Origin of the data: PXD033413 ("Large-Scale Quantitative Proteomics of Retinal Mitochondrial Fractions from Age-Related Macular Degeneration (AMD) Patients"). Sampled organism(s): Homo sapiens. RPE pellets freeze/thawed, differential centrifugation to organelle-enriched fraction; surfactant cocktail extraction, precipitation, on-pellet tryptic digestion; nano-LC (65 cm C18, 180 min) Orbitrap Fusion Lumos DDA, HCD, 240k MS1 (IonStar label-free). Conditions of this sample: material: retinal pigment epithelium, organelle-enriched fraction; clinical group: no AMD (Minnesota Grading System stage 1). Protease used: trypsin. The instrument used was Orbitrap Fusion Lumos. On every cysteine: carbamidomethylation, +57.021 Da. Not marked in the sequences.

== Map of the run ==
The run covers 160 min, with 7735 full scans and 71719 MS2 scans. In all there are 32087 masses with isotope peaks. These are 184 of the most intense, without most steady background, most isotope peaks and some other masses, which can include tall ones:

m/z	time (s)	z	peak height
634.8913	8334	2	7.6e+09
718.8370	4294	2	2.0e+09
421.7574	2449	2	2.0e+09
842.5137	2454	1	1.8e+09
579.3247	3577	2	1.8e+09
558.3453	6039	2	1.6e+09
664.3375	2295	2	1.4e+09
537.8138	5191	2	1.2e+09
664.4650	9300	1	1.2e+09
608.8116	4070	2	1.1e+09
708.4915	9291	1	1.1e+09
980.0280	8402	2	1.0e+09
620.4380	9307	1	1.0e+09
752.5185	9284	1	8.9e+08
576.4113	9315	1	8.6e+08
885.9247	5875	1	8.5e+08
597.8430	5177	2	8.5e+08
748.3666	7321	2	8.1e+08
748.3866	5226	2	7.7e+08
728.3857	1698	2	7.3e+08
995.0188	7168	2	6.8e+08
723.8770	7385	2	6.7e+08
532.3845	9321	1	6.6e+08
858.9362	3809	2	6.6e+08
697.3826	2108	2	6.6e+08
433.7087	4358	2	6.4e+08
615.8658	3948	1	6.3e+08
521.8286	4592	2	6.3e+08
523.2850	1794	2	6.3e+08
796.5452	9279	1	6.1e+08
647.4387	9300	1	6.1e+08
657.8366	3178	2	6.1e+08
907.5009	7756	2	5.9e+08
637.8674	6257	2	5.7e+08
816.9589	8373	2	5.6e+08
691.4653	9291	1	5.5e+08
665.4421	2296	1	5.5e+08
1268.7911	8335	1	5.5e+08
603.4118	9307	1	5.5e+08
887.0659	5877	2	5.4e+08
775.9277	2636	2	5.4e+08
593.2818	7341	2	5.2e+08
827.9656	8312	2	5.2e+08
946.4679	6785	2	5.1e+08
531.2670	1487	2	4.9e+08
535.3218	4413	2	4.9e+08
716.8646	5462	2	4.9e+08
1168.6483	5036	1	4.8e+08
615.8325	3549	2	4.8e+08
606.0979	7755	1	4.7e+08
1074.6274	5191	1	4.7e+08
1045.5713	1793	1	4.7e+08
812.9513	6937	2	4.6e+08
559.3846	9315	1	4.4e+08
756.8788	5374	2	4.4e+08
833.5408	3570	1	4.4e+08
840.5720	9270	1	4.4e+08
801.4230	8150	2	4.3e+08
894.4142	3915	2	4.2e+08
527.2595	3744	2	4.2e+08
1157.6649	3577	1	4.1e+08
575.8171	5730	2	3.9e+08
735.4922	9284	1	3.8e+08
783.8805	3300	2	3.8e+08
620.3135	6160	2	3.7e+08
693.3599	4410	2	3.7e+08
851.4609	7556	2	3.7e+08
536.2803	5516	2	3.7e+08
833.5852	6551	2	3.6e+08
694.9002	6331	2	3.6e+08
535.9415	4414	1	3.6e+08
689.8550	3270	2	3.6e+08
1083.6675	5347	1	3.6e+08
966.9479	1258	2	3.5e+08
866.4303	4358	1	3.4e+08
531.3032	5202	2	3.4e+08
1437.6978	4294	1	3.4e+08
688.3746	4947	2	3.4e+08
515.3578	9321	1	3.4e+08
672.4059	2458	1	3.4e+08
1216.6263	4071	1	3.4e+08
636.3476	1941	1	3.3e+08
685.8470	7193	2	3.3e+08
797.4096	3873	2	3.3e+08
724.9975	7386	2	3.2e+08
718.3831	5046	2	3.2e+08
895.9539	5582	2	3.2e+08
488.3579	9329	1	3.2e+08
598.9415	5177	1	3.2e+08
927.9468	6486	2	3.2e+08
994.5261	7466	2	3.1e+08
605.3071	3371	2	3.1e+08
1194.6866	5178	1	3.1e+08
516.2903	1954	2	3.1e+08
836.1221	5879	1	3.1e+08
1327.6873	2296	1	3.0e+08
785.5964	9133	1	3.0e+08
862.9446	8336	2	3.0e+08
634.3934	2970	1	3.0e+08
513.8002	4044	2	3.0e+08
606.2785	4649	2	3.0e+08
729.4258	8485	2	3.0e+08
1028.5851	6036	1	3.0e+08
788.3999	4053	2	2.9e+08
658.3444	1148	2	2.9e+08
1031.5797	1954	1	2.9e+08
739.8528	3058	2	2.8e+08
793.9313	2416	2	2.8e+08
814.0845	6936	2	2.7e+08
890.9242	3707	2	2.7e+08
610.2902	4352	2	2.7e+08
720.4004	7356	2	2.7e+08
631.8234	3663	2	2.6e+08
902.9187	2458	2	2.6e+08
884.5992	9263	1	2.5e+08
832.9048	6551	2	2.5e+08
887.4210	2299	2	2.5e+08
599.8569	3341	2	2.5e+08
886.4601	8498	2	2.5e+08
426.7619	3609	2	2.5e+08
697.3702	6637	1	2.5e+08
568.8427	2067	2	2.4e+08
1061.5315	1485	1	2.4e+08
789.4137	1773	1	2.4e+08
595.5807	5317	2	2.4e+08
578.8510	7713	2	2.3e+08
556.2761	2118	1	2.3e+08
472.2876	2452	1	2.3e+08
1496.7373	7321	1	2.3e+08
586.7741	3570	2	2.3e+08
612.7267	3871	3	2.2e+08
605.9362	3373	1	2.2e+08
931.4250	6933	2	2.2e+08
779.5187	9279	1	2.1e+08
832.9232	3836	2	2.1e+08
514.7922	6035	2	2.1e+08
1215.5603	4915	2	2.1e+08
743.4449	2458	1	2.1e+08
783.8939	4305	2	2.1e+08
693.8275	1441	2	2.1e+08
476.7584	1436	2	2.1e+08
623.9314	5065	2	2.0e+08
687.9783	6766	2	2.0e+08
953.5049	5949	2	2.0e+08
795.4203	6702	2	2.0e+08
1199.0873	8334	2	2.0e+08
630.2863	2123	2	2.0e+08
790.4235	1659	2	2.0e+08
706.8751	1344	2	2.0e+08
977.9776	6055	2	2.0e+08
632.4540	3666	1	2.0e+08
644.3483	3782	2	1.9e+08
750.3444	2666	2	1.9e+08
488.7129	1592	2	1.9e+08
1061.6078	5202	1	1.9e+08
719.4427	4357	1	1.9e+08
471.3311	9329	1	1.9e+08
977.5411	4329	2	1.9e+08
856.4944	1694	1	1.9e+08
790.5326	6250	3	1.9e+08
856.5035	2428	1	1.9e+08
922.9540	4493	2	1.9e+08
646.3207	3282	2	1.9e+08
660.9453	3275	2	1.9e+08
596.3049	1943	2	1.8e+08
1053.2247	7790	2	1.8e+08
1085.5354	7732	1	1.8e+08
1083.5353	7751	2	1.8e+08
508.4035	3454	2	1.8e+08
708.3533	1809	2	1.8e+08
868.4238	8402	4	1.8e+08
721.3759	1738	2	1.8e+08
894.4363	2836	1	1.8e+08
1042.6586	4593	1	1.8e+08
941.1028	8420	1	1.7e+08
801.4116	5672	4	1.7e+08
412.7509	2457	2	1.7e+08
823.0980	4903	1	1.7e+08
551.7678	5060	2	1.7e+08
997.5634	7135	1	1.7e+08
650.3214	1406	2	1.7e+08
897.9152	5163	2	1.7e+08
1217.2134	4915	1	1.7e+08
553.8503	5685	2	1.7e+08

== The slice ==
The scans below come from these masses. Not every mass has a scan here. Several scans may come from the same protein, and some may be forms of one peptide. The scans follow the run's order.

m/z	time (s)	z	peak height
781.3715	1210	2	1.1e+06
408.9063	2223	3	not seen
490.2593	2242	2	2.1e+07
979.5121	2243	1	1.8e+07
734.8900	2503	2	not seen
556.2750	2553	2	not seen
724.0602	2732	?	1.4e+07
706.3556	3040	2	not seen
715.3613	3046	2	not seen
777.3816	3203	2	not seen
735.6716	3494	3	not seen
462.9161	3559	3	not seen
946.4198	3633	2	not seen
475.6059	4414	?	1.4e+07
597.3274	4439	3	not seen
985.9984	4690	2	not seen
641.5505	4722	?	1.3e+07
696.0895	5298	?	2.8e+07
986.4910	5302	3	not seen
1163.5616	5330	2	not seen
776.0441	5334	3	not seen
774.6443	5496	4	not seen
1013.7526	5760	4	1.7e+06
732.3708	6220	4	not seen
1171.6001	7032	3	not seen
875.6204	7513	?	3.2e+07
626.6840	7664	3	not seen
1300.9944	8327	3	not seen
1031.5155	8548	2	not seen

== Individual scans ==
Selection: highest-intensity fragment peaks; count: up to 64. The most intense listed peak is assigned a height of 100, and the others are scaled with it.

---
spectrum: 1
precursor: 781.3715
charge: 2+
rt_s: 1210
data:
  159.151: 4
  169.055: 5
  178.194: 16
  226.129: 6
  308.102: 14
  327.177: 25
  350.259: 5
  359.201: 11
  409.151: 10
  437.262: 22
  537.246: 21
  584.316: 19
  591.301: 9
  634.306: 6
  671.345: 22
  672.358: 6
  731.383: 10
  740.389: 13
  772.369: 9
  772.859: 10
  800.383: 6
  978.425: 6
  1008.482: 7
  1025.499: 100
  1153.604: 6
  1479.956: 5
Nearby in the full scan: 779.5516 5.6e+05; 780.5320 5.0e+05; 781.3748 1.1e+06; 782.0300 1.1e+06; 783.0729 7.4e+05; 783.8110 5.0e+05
Ions assigned: 359.20 (y3), 584.32 (y6), 671.35 (y7), 800.38 (y8), 1025.50 (y10), 1153.60 (y11), 308.10 (b2), 409.15 (b3), 537.25 (b4), 634.31 (b5), 978.43 (b8), 327.18 (y7-H2O²⁺), 1008.48 (y10-NH3), 772.37 (prec-H2O²⁺), 772.86 (prec-NH3²⁺)
What it could be:
1. FCTKPQESPGAPSR	99%
From: Protein FAM162A (FAM162A, Q96A26)

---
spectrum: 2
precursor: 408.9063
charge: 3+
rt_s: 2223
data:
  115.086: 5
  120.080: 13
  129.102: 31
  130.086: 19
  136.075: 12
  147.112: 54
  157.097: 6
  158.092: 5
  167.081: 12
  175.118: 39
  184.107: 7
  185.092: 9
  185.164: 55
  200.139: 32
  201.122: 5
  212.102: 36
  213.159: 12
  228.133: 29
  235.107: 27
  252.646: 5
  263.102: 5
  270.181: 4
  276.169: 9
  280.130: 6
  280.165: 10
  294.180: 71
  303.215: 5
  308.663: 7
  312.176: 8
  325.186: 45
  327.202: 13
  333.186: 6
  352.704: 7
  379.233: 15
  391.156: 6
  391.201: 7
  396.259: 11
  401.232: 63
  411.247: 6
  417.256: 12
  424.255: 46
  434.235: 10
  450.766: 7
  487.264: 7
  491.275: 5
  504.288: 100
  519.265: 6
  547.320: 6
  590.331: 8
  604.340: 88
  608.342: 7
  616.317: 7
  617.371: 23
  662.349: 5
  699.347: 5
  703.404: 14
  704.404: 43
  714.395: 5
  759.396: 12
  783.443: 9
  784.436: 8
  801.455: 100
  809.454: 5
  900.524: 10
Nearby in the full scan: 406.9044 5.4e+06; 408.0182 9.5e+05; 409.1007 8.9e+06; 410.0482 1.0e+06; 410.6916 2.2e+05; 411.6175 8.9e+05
Ions assigned: 175.12 (y1), 303.22 (y2), 417.26 (y3), 504.29 (y4), 252.65 (y4²⁺), 617.37 (y5), 704.40 (y6), 352.70 (y6²⁺), 801.46 (y7), 401.23 (y7²⁺), 900.52 (y8), 450.77 (y8²⁺), 212.10 (b2), 325.19 (b3), 424.26 (b4), 608.34 (b6), 158.09 (y1-NH3), 487.26 (y4-NH3), 783.44 (y7-H2O), 784.44 (y7-NH3), 590.33 (b6-H2O), 184.11 (a2), 396.26 (a4), 157.10 (int PS-CO), 167.08 (int PS-H2O), 185.09 (int PS), 185.16 (int LV-CO), 200.14 (int NL-CO), 201.12 (int SI), 213.16 (int LV), 228.13 (int NL), 327.20 (int NLV)
What it could be:
1. PNLVPSISNKR	99%
From: Cytochrome c oxidase subunit 5B, mitochondrial (COX5B, P10606)

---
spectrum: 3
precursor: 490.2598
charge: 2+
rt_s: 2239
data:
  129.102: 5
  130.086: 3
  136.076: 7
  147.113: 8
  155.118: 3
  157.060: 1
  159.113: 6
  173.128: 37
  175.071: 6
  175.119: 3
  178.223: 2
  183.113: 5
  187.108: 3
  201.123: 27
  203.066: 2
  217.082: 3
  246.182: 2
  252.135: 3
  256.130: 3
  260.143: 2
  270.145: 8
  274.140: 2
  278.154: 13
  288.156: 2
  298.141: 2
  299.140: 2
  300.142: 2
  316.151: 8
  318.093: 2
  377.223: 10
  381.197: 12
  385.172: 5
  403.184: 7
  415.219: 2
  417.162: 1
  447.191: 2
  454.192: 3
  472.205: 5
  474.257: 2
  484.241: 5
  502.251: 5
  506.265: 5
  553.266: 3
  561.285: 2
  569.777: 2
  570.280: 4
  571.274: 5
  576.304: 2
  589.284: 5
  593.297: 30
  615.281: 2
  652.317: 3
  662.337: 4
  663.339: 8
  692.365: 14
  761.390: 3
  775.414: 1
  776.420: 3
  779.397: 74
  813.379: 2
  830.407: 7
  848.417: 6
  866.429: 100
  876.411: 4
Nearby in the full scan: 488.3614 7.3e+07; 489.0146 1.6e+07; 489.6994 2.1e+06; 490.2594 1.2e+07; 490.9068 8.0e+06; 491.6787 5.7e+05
Ions assigned: 147.11 (y1), 278.15 (y2), 377.22 (y3), 506.27 (y4), 593.30 (y5), 692.37 (y6), 779.40 (y7), 866.43 (y8), 201.12 (b2), 288.16 (b3), 474.26 (b5), 129.10 (y1-H2O), 130.09 (y1-NH3), 260.14 (y2-H2O), 761.39 (y7-H2O), 381.20 (y7-H2O²⁺), 848.42 (y8-H2O), 183.11 (b2-H2O), 270.15 (b3-H2O), 173.13 (a2), 157.06 (int SS-H2O), 159.11 (int SV-CO), 175.07 (int SS), 187.11 (int SV), 217.08 (int SE), 256.13 (int SSV-H2O), 274.14 (int SSV), 298.14 (int VSE-H2O), 316.15 (int VSE), 403.18 (int SVSE), 415.22 (int VSEV), 447.19 (int SEVM)
What it could be:
1. ISSVSEVMK	99%
From: MICOS complex subunit MIC60 (IMMT, Q16891)

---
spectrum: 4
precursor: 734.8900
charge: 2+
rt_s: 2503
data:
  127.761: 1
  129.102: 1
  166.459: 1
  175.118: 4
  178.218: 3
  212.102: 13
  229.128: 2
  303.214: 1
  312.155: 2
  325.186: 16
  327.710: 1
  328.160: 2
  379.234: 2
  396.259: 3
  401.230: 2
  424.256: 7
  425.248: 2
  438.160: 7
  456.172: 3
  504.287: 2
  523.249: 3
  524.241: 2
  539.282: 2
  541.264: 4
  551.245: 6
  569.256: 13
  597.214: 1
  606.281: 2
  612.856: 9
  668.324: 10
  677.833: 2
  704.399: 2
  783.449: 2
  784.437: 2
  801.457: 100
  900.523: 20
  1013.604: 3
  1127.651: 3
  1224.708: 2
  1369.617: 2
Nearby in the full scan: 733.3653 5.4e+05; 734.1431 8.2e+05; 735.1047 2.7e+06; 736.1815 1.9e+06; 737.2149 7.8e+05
Relative to scan 2, the neutral mass is about 244.07 Da heavier. Shared peaks include scan 2's y1, y2, y4, y6, y7, y7²⁺ and y8. Shifted by that mass: that scan's b2 to 456.17 (b4 here), b3 to 569.26 (b5 here), b4 to 668.32 (b6 here).
Ions assigned: 175.12 (y1), 303.21 (y2), 504.29 (y4), 704.40 (y6), 801.46 (y7), 401.23 (y7²⁺), 900.52 (y8), 1013.60 (y9), 1127.65 (y10), 1224.71 (y11), 612.86 (y11²⁺), 456.17 (b4), 569.26 (b5), 668.32 (b6), 783.45 (y7-H2O), 784.44 (y7-NH3), 438.16 (b4-H2O), 551.25 (b5-H2O), 541.26 (a5), 212.10 (int PN), 325.19 (int PNL), 424.26 (int PNLV)
What it could be:
1. EDPNLVPSISNKR	99%
From: Cytochrome c oxidase subunit 5B, mitochondrial (COX5B, P10606)

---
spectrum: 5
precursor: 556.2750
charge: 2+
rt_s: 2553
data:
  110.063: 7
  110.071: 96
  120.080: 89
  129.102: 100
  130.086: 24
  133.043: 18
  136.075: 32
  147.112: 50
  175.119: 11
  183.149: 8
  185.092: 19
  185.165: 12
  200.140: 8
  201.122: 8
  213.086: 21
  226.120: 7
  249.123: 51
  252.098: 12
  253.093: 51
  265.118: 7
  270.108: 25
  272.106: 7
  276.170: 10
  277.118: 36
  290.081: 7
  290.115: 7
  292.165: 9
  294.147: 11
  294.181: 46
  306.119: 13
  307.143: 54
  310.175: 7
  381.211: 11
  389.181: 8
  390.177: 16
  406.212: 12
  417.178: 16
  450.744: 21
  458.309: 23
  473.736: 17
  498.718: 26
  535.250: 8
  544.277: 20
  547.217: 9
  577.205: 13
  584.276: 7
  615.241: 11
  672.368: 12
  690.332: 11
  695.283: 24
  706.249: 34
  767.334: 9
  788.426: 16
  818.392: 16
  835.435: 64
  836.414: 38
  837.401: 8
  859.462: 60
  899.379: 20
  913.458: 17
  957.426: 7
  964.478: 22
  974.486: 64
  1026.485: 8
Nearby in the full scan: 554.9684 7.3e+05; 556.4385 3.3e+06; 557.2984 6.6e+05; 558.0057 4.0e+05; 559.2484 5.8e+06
Ions assigned: 147.11 (y1), 294.18 (y2), 381.21 (y3), 544.28 (y4), 672.37 (y5), 835.44 (y6), 964.48 (y7), 277.12 (b2), 129.10 (y1-H2O), 130.09 (y1-NH3), 276.17 (y2-H2O), 473.74 (y7-H2O²⁺), 249.12 (a2), 120.08 (imm. F), 136.08 (imm. Y)
What it could be:
1. FEYKYSFK	99%
From: Protein ERGIC-53 (LMAN1, P49257)

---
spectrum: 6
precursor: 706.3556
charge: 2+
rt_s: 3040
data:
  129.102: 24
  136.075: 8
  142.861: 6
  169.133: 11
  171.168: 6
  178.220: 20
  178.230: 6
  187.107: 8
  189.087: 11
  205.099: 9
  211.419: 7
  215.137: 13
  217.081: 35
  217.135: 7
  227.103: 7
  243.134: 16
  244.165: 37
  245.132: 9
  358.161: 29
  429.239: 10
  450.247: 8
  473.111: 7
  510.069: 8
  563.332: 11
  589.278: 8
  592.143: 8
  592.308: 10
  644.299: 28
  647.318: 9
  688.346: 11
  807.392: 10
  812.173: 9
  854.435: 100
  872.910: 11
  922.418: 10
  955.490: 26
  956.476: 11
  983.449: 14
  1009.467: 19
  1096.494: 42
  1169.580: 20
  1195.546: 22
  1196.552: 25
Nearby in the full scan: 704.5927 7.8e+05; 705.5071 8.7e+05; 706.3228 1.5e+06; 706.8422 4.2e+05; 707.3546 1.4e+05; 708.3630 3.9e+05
Ions assigned: 644.30 (y6), 854.44 (y8), 955.49 (y9), 1169.58 (y11), 243.13 (b2), 358.16 (b3), 215.14 (a2)
What it could be:
1. IEDVTPIPSD(-h2o)STR	20%
2. IEDVTPIPSDST(-h2o)R	10%
3. IEDVTPIPS(-h2o)DSTR	5%
4. IEDVTPIPSDS(-h2o)TR	5%
From: Small ribosomal subunit protein uS11 (RPS14, P62263), if the peptide is right

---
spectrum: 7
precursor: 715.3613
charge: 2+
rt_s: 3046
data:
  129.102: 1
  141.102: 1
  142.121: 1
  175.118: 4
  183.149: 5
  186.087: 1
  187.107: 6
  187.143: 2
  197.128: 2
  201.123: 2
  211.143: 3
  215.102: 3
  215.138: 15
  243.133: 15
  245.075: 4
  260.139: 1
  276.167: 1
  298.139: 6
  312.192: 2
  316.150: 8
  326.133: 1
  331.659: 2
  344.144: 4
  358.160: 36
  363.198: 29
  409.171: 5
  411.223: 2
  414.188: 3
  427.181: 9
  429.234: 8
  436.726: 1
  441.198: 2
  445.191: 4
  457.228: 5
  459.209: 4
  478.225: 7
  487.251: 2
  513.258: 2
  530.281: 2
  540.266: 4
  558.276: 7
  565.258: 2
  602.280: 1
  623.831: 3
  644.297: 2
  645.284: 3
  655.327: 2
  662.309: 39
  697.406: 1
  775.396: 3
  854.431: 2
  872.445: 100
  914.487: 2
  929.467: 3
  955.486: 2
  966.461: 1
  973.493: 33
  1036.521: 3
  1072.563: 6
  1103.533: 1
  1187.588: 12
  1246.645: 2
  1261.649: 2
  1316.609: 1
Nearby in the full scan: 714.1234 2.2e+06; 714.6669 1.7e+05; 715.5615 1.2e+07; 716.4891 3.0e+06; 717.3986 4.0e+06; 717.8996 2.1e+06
Ions assigned: 175.12 (y1), 276.17 (y2), 363.20 (y3), 478.23 (y4), 565.26 (y5), 662.31 (y6), 331.66 (y6²⁺), 775.40 (y7), 872.45 (y8), 436.73 (y8²⁺), 973.49 (y9), 487.25 (y9²⁺), 1072.56 (y10), 1187.59 (y11), 243.13 (b2), 358.16 (b3), 457.23 (b4), 558.28 (b5), 655.33 (b6), 644.30 (y6-H2O), 645.28 (y6-NH3), 854.43 (y8-H2O), 955.49 (y9-H2O), 540.27 (b5-H2O), 215.14 (a2), 429.23 (a4), 530.28 (a5), 183.15 (int PI-CO), 187.11 (int DV-CO), 201.12 (int VT), 211.14 (int PI), 215.10 (int DV), 245.08 (int ED), 298.14 (int DVT-H2O), 312.19 (int TPI), 316.15 (int DVT), 326.13 (int EDV-H2O), 344.14 (int EDV), 445.19 (int EDVT)
What it could be:
1. IEDVTPIPSDSTR	99%
From: Small ribosomal subunit protein uS11 (RPS14, P62263)

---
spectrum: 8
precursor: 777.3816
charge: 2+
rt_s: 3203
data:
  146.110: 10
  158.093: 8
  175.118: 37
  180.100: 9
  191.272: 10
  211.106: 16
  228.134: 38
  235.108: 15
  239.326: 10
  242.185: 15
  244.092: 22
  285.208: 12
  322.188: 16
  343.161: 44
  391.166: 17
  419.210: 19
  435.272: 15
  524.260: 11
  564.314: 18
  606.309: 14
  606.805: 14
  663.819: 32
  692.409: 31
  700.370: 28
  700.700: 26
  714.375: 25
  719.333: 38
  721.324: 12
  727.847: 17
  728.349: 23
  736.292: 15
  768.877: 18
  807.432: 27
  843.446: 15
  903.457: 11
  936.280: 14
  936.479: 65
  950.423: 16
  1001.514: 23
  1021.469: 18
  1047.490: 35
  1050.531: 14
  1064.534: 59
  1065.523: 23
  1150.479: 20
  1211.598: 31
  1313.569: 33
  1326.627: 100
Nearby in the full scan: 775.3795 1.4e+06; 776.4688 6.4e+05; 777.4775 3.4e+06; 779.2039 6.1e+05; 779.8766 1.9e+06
Ions assigned: 175.12 (y1), 322.19 (y2), 435.27 (y3), 564.31 (y4), 692.41 (y5), 807.43 (y6), 936.48 (y7), 1064.53 (y8), 1211.60 (y9), 606.31 (y9²⁺), 1326.63 (y10), 663.82 (y10²⁺), 727.85 (y11²⁺), 228.13 (b2), 343.16 (b3), 158.09 (y1-NH3), 524.26 (y8-NH3²⁺), 719.33 (y11-NH3²⁺), 211.11 (b2-NH3), 768.88 (prec-NH3²⁺), 244.09 (int QD), 606.81 (y9²⁺ iso1), 728.35 (y11²⁺ iso1)
What it could be:
1. VQDFQEDKELFR	99%
From: Phytanoyl-CoA dioxygenase, peroxisomal (PHYH, O14832)

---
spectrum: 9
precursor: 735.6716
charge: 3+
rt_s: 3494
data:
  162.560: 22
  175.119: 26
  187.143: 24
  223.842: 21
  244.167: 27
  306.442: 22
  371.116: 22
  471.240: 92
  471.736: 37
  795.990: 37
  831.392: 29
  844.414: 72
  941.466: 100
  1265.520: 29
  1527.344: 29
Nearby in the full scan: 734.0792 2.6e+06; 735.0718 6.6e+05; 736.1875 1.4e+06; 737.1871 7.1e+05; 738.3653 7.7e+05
Ions assigned: 175.12 (y1), 844.41 (y8), 941.47 (y9), 471.24 (y9²⁺), 831.39 (b8-H2O)
What it could be:
1. AFQSACALPSCAPPAPSSTER	60%
From: TBC1 domain family member 14 (TBC1D14, Q9P2M4), if the peptide is right

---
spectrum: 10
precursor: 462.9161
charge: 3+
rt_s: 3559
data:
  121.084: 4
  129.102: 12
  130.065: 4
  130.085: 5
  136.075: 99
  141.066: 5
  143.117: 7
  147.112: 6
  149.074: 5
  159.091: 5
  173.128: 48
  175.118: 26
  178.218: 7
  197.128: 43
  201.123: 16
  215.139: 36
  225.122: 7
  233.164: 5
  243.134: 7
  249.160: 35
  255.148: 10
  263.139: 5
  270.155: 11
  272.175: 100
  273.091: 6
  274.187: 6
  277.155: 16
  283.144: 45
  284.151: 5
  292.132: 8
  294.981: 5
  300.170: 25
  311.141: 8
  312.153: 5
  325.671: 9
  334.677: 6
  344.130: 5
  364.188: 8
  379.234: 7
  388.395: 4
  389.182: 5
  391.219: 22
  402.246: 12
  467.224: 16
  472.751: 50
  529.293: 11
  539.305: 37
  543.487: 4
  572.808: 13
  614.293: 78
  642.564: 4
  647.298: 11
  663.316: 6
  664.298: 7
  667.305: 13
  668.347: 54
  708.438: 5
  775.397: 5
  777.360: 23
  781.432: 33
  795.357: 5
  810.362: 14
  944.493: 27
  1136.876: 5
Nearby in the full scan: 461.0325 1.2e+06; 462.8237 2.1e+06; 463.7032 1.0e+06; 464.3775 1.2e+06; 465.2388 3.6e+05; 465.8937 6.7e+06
Ions assigned: 175.12 (y1), 274.19 (y2), 402.25 (y3), 539.31 (y4), 270.16 (y4²⁺), 668.35 (y5), 334.68 (y5²⁺), 781.43 (y6), 391.22 (y6²⁺), 944.49 (y7), 472.75 (y7²⁺), 529.29 (y8²⁺), 572.81 (y9²⁺), 243.13 (b2), 325.67 (y5-H2O²⁺), 225.12 (b2-H2O), 312.15 (b3-H2O), 215.14 (a2), 173.13 (int LS-CO), 201.12 (int LS), 249.16 (int LY-CO), 277.16 (int LY), 364.19 (int SLY), 136.08 (imm. Y)
What it could be:
1. ELSLYLEHQVR	99%
From: Phospholipase ABHD3 (ABHD3, Q8WU67)

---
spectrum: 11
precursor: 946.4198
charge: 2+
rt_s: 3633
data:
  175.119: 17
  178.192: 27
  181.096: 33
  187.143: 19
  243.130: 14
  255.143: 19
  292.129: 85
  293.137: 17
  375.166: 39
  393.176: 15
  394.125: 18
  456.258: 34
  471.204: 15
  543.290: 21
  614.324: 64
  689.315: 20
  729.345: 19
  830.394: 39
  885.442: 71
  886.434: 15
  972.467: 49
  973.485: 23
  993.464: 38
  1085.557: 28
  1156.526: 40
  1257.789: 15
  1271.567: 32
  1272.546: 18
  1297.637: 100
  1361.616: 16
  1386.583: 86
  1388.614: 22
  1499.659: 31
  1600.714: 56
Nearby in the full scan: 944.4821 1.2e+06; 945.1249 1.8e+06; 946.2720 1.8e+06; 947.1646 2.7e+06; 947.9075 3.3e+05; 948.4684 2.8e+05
Ions assigned: 175.12 (y1), 456.26 (y4), 543.29 (y5), 614.32 (y6), 729.35 (y7), 830.39 (y8), 993.46 (y9), 1156.53 (y10), 1271.57 (y11), 1386.58 (y12), 1499.66 (y13), 1600.71 (y14), 292.13 (b2), 393.18 (b3), 255.14 (y2-NH3), 375.17 (b3-H2O), 394.13 (int DDY)
What it could be:
1. YQTIDDYYTDASPSPR	99%
From: Phospholipase ABHD3 (ABHD3, Q8WU67)

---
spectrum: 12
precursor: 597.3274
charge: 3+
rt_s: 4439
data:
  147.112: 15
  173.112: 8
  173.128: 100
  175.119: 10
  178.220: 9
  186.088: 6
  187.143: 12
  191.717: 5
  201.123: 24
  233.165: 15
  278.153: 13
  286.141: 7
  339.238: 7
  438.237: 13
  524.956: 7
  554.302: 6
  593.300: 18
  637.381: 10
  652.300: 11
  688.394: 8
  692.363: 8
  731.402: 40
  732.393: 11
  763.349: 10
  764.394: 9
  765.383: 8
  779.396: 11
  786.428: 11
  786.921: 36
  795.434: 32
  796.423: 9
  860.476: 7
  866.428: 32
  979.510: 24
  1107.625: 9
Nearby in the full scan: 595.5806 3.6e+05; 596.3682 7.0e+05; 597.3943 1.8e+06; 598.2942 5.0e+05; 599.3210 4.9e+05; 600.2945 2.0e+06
Against scan 3, the neutral mass is about 810.46 Da heavier. Recurring here: scan 3's y1, y2, y5, y6, y7 and y8.
Ions assigned: 147.11 (y1), 278.15 (y2), 593.30 (y5), 692.36 (y6), 779.40 (y7), 866.43 (y8), 979.51 (y9), 554.30 (y10²⁺), 731.40 (y14²⁺), 795.43 (y15²⁺), 201.12 (b2), 786.43 (y15-H2O²⁺), 786.92 (y15-NH3²⁺), 173.13 (a2), 339.24 (int PLK)
What it could be:
1. SIQSGPLKISSVSEVMK	99%
From: MICOS complex subunit MIC60 (IMMT, Q16891)

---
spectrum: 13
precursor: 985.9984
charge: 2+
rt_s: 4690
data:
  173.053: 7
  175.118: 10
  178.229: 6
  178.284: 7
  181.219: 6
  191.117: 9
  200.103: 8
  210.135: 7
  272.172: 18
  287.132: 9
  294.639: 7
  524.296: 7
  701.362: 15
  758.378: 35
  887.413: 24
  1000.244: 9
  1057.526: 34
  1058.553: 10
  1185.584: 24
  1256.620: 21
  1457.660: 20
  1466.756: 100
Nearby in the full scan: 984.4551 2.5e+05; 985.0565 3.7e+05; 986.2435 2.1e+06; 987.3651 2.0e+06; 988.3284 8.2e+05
Ions assigned: 175.12 (y1), 701.36 (y6), 758.38 (y7), 887.41 (y8), 1057.53 (y10), 1185.58 (y11), 1256.62 (y12), 1466.76 (y14), 191.12 (a2), 200.10 (int AQ), 287.13 (int QGT)
What it could be:
1. AFQGTPLAQAVEGPSENVR	90%
From: Cytochrome b-c1 complex subunit 1, mitochondrial (UQCRC1, P31930)

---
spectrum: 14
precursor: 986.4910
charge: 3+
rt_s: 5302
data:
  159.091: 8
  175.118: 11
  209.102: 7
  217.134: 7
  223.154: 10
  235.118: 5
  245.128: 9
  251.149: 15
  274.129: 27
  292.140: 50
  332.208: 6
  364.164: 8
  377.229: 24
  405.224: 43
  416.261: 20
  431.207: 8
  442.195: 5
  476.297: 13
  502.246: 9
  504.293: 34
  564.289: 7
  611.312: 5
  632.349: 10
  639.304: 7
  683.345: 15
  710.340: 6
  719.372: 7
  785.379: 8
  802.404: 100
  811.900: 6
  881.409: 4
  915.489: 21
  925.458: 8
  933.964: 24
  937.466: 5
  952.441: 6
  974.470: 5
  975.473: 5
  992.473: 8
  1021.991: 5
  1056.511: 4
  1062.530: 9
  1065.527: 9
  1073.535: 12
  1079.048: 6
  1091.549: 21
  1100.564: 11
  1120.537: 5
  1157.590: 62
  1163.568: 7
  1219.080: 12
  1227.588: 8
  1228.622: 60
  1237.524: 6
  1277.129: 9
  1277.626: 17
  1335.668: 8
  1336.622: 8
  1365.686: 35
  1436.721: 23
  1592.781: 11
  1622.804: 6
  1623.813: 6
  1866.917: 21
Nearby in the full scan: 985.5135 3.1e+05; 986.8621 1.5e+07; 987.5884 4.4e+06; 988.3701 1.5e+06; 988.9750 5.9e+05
Ions assigned: 175.12 (y1), 416.26 (y3), 802.40 (y7), 915.49 (y8), 1100.56 (y10), 1157.59 (y11), 1228.62 (y12), 1365.69 (y13), 683.35 (y13²⁺), 1436.72 (y14), 1622.80 (y15), 811.90 (y15²⁺), 1866.92 (y17), 933.96 (y17²⁺), 1062.53 (y20²⁺), 1163.57 (y22²⁺), 1227.59 (y23²⁺), 1277.13 (y24²⁺), 292.14 (b3), 405.22 (b4), 504.29 (b5), 632.35 (b6), 992.47 (b10), 1091.55 (b11), 1335.67 (b13), 1592.78 (b15), 1021.99 (b20²⁺), 785.38 (y7-NH3), 925.46 (y17-NH3²⁺), 1219.08 (y23-NH3²⁺), 274.13 (b3-H2O), 974.47 (b10-H2O), 1073.54 (b11-H2O), 377.23 (a4), 476.30 (a5), 209.10 (int AH), 217.13 (int PF-CO), 223.15 (int HL-CO), 235.12 (int PH), 245.13 (int PF), 251.15 (int HL), 431.21 (int PFW), 502.25 (int PFWA), 639.30 (int PFWAH), 710.34 (int PFWAHA), 159.09 (imm. W), 975.47 (b10-H2O iso1), 1277.63 (y24²⁺ iso1), 1623.81 (y15 iso1)
What it could be:
1. GPHLVQSDGTVPFWAHAGNAIPSSDQIR	99%
From: Protein ERGIC-53 (LMAN1, P49257)

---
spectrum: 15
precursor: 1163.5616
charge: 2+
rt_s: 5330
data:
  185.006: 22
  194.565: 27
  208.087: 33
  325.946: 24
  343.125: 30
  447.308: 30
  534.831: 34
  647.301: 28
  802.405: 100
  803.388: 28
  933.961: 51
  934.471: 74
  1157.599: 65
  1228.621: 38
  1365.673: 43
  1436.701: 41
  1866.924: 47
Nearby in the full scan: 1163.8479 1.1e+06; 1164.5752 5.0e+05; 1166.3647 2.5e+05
Compared with scan 14, this peptide measures about 631.34 Da lighter. Shared peaks include that scan's y7, y11, y12, y13, y14, y17 and y17²⁺.
Ions assigned: 802.41 (y7), 1157.60 (y11), 1228.62 (y12), 1365.67 (y13), 1436.70 (y14), 1866.92 (y17), 933.96 (y17²⁺), 803.39 (y15-NH3²⁺), 343.13 (b4-H2O), 934.47 (y17²⁺ iso1)
What it could be:
1. SDGTVPFWAHAGNAIPSSDQIR	90%
From: Protein ERGIC-53 (LMAN1, P49257)

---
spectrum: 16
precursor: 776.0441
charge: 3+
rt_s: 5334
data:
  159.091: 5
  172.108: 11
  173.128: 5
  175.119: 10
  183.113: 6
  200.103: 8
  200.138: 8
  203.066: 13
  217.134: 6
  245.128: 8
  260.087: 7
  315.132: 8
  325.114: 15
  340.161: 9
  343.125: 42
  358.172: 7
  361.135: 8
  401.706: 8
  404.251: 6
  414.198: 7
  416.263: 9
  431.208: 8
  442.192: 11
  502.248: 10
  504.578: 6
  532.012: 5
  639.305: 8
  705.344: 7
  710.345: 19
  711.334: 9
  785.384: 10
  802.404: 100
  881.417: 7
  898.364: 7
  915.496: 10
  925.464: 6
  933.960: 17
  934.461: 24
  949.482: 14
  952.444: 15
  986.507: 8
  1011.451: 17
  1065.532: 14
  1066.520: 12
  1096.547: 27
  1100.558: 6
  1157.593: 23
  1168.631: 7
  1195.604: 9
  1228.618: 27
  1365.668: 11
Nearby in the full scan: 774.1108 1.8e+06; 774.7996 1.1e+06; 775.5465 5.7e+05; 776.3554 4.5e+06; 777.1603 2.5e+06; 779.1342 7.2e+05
Same neutral mass as scan 15, in a different charge state and at about the same time. Recurring here: that scan's y7, y11, y12, y13 and y17²⁺.
Ions assigned: 175.12 (y1), 416.26 (y3), 705.34 (y6), 802.40 (y7), 401.71 (y7²⁺), 915.50 (y8), 1100.56 (y10), 1157.59 (y11), 1228.62 (y12), 1365.67 (y13), 933.96 (y17²⁺), 203.07 (b2), 260.09 (b3), 361.14 (b4), 785.38 (y7-NH3), 710.35 (y14-NH3²⁺), 925.46 (y17-NH3²⁺), 343.13 (b4-H2O), 442.19 (b5-H2O), 1011.45 (b20-NH3²⁺), 217.13 (int PF-CO), 245.13 (int PF), 431.21 (int PFW), 639.31 (int PFWAH), 159.09 (imm. W), 934.46 (y17²⁺ iso1)
What it could be:
1. SDGTVPFWAHAGNAIPSSDQIR	99%
From: Protein ERGIC-53 (LMAN1, P49257)

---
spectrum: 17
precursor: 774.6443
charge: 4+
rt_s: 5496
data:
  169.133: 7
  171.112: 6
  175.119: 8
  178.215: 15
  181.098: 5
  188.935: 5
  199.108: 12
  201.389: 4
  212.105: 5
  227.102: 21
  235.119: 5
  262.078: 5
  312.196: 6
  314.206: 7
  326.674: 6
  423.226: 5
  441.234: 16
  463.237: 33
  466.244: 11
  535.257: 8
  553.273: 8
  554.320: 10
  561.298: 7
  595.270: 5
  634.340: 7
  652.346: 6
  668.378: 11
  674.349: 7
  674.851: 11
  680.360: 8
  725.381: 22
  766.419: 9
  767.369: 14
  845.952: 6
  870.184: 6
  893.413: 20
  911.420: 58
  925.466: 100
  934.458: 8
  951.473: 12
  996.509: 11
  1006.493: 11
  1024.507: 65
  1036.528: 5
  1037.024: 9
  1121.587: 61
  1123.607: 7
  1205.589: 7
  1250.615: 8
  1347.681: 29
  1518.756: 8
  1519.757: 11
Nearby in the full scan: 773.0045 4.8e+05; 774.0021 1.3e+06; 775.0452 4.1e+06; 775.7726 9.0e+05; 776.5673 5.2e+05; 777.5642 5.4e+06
Ions assigned: 175.12 (y1), 668.38 (y6), 925.47 (y8), 463.24 (y8²⁺), 1121.59 (y10), 561.30 (y10²⁺), 1347.68 (y12), 674.35 (y12²⁺), 1518.76 (y14), 466.24 (b4), 553.27 (b5), 652.35 (b6), 326.67 (b6²⁺), 767.37 (b7), 911.42 (b9), 1024.51 (b10), 1036.53 (b20²⁺), 535.26 (b5-H2O), 893.41 (b9-H2O), 1006.49 (b10-H2O), 1205.59 (b12-NH3), 996.51 (a10), 171.11 (int GI), 181.10 (int PT-H2O), 199.11 (int PT), 212.11 (int NP), 227.10 (int PE), 423.23 (int PEPV), 441.23 (int PTLE), 554.32 (int PTLEI), 674.85 (y12²⁺ iso1), 1037.02 (b20²⁺ iso1), 1519.76 (y14 iso1)
What it could be:
1. HSLQSVDSGIPTLEIGNPEPVPCSAVHVR	99%
From: TBC1 domain family member 14 (TBC1D14, Q9P2M4)

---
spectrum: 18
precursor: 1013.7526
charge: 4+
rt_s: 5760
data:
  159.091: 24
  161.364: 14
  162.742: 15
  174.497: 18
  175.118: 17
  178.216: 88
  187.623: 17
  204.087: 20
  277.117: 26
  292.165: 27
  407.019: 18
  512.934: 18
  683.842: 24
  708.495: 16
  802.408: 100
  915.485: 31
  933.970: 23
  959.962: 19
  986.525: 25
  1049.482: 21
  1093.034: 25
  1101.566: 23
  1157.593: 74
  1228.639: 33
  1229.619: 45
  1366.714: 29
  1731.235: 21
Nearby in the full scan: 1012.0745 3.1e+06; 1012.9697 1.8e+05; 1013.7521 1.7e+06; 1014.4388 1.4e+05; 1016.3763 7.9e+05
Ions assigned: 175.12 (y1), 802.41 (y7), 915.49 (y8), 986.53 (y9), 1157.59 (y11), 1228.64 (y12), 933.97 (y17²⁺), 277.12 (b2), 1229.62 (b10-H2O), 683.84 (b11-H2O²⁺), 292.17 (int YK), 159.09 (imm. W)
What it could be:
1. FEYKYSFKGPHLVQSDGTVPFWAHAGNAIPSSDQIR isolated at M+2	60%
From: Protein ERGIC-53 (LMAN1, P49257), if the peptide is right

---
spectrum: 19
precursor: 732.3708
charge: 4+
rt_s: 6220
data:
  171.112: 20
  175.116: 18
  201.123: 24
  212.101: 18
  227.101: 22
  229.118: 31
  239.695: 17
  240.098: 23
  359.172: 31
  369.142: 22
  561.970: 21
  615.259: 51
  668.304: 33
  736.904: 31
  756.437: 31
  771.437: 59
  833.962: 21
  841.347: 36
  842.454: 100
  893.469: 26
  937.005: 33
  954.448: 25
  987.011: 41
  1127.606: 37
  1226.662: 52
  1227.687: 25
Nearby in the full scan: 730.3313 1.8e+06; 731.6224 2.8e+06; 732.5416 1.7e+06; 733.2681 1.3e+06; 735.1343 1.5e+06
Ions assigned: 1127.61 (y10), 1226.66 (y11), 736.90 (y13²⁺), 842.45 (y15²⁺), 561.97 (y15³⁺), 987.01 (y18²⁺), 229.12 (b2), 615.26 (b5), 841.35 (b7), 954.45 (b8), 201.12 (a2), 212.10 (int PN), 227.10 (int EP), 359.17 (int PNF)
What it could be:
1. VEEQEPELTSTPNFVVEVIKNDD(-h2o)GKK	20%
2. VEEQEPELTSTPNFVVEVIKND(-h2o)DGKK	20%
From: Complement component 1 Q subcomponent-binding protein, mitochondrial (C1QBP, Q07021), if the peptide is right

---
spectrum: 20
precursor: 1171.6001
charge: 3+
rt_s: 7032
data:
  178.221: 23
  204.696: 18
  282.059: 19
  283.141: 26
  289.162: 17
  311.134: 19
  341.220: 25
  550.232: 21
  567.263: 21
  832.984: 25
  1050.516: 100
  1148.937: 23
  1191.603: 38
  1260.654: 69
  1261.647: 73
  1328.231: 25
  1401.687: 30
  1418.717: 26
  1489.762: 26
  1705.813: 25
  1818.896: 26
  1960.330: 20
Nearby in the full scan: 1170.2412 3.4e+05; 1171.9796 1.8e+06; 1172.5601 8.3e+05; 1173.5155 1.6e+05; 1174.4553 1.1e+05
Ions assigned: 1050.52 (y9), 1260.65 (y11), 1418.72 (y13), 1489.76 (y14), 1705.81 (y16), 1818.90 (y17), 1191.60 (y23²⁺), 341.22 (b3), 1401.69 (y13-NH3), 283.14 (int ANP), 1261.65 (y11 iso1)
What it could be:
1. VIQAQTAFSANPANPAILSEASAPIPHD(-h2o)GNLYPR	35%
From: Syntenin-1 (SDCBP, O00560), if the peptide is right

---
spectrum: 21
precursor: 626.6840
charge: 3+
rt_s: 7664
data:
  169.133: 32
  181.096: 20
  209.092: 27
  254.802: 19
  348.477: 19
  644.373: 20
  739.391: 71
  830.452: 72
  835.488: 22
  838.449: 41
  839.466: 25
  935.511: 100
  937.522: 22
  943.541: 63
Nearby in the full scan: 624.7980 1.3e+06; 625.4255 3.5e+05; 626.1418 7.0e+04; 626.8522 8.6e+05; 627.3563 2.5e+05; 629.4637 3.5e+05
Ions assigned: 739.39 (y7), 838.45 (y8), 935.51 (y9), 835.49 (y15²⁺), 209.09 (b2), 644.37 (b6), 830.45 (b7), 943.54 (b8), 181.10 (a2)
What it could be:
1. (pyro)-QPPPLKWLPVGPHIMGK	90%
From: Thiol S-methyltransferase TMT1B (TMT1B, Q6UX53)

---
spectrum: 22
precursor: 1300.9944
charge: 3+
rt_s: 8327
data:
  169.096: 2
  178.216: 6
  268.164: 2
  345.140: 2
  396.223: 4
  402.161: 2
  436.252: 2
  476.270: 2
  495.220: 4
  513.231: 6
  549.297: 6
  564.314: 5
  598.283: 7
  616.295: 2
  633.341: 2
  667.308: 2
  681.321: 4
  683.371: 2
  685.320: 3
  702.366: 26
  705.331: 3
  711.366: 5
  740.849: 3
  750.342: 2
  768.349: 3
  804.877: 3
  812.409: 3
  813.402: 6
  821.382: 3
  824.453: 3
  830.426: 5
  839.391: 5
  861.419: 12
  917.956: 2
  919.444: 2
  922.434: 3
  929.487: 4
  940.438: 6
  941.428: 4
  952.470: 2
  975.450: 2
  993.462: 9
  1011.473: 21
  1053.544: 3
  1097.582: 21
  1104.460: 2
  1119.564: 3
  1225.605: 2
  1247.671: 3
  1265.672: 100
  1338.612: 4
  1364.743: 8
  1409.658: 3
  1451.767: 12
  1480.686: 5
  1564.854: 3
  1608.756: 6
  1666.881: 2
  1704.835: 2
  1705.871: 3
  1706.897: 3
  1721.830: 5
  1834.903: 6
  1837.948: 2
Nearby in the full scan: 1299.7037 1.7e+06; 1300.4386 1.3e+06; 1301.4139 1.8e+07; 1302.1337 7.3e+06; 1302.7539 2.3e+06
Ions assigned: 476.27 (y4), 702.37 (y6), 830.43 (y7), 929.49 (y8), 1097.58 (y10), 549.30 (y10²⁺), 1265.67 (y12), 633.34 (y12²⁺), 1364.74 (y13), 1451.77 (y14), 1564.85 (y15), 1837.95 (y18), 513.23 (b5), 681.32 (b7), 768.35 (b8), 839.39 (b9), 940.44 (b10), 1011.47 (b11), 1338.61 (b14), 1409.66 (b15), 705.33 (b15²⁺), 1480.69 (b16), 740.85 (b16²⁺), 1608.76 (b17), 804.88 (b17²⁺), 1721.83 (b18), 861.42 (b18²⁺), 1834.90 (b19), 917.96 (b19²⁺), 1225.61 (b26²⁺), 812.41 (y7-H2O), 813.40 (y7-NH3), 1247.67 (y12-H2O), 824.45 (y16-H2O²⁺), 495.22 (b5-H2O), 750.34 (b8-H2O), 821.38 (b9-H2O), 922.43 (b10-H2O), 993.46 (b11-H2O), 952.47 (b20-H2O²⁺), 169.10 (int PA), 268.16 (int VPA), 345.14 (int AGDT), 396.22 (int PAVQ), 436.25 (int PAPAV), 564.31 (int PAPAVQ), 598.28 (int PTEAAQ)
What it could be:
1. (pyro)-QKGDTPASATAPTEAAQIISAAGDTLSVPAPAVQPEESLK	99%
From: MICOS complex subunit MIC60 (IMMT, Q16891)

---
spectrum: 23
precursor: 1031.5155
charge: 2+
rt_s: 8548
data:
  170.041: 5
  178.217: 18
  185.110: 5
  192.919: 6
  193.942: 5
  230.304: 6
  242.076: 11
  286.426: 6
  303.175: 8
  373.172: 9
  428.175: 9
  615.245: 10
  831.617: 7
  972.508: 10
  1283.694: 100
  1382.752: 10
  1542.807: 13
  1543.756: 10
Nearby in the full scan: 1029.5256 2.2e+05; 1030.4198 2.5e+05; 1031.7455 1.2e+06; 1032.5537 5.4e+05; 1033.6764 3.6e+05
Ions assigned: 303.18 (y2), 972.51 (y8), 1283.69 (y11), 1382.75 (y12), 1542.81 (y13), 373.17 (b4), 242.08 (b3-H2O)
What it could be:
1. DSGLFCVPLTALLEQDQR	90%
From: Rho GTPase-activating protein 18 (ARHGAP18, Q8N392)

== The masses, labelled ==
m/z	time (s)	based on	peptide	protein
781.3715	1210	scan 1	FCTKPQESPGAPSR	FAM162A
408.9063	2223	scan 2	PNLVPSISNKR	COX5B
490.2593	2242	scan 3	ISSVSEVMK	IMMT
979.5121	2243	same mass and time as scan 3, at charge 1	ISSVSEVMK	IMMT
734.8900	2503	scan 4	EDPNLVPSISNKR	COX5B
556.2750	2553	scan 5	FEYKYSFK	LMAN1
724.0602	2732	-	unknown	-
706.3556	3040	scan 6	IEDVTPIPSD(-h2o)STR (only a guess)	RPS14, if the peptide is right
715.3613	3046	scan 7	IEDVTPIPSDSTR	RPS14
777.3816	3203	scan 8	VQDFQEDKELFR	PHYH
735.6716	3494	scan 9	AFQSACALPSCAPPAPSSTER (uncertain)	TBC1D14, if the peptide is right
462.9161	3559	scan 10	ELSLYLEHQVR	ABHD3
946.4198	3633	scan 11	YQTIDDYYTDASPSPR	ABHD3
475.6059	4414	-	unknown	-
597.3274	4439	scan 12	SIQSGPLKISSVSEVMK	IMMT
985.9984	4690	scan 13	AFQGTPLAQAVEGPSENVR	UQCRC1
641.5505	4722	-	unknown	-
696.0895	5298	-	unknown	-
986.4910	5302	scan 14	GPHLVQSDGTVPFWAHAGNAIPSSDQIR	LMAN1
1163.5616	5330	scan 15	SDGTVPFWAHAGNAIPSSDQIR	LMAN1
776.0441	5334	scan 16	SDGTVPFWAHAGNAIPSSDQIR	LMAN1
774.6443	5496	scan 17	HSLQSVDSGIPTLEIGNPEPVPCSAVHVR	TBC1D14
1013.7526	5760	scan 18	FEYKYSFKGPHLVQSDGTVPFWAHAGNAIPSSDQIR isolated at M+2 (uncertain)	LMAN1, if the peptide is right
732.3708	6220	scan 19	VEEQEPELTSTPNFVVEVIKNDD(-h2o)GKK (only a guess)	C1QBP, if the peptide is right
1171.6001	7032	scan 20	VIQAQTAFSANPANPAILSEASAPIPHD(-h2o)GNLYPR (only a guess)	SDCBP, if the peptide is right
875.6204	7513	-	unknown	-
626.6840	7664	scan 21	(pyro)-QPPPLKWLPVGPHIMGK	TMT1B
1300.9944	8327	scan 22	(pyro)-QKGDTPASATAPTEAAQIISAAGDTLSVPAPAVQPEESLK	IMMT
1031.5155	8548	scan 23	DSGLFCVPLTALLEQDQR	ARHGAP18

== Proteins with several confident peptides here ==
- Scans 2 and 4: 2 peptides of Cytochrome c oxidase subunit 5B, mitochondrial (COX5B, P10606). These scans cover residues 75-87 of its 129 residues.
- Scans 3, 12 and 22: 3 peptides of MICOS complex subunit MIC60 (IMMT, Q16891). These scans cover residues 103-119 and 131-170 of its 758 residues.
- Scans 5, 14, 15 and 16: 3 peptides of Protein ERGIC-53 (LMAN1, P49257). These scans cover residues 46-81 of its 510 residues. Scan 18 may belong here too.
- Scans 10 and 11: 2 peptides of Phospholipase ABHD3 (ABHD3, Q8WU67). These scans cover residues 14-24 and 315-330 of its 409 residues.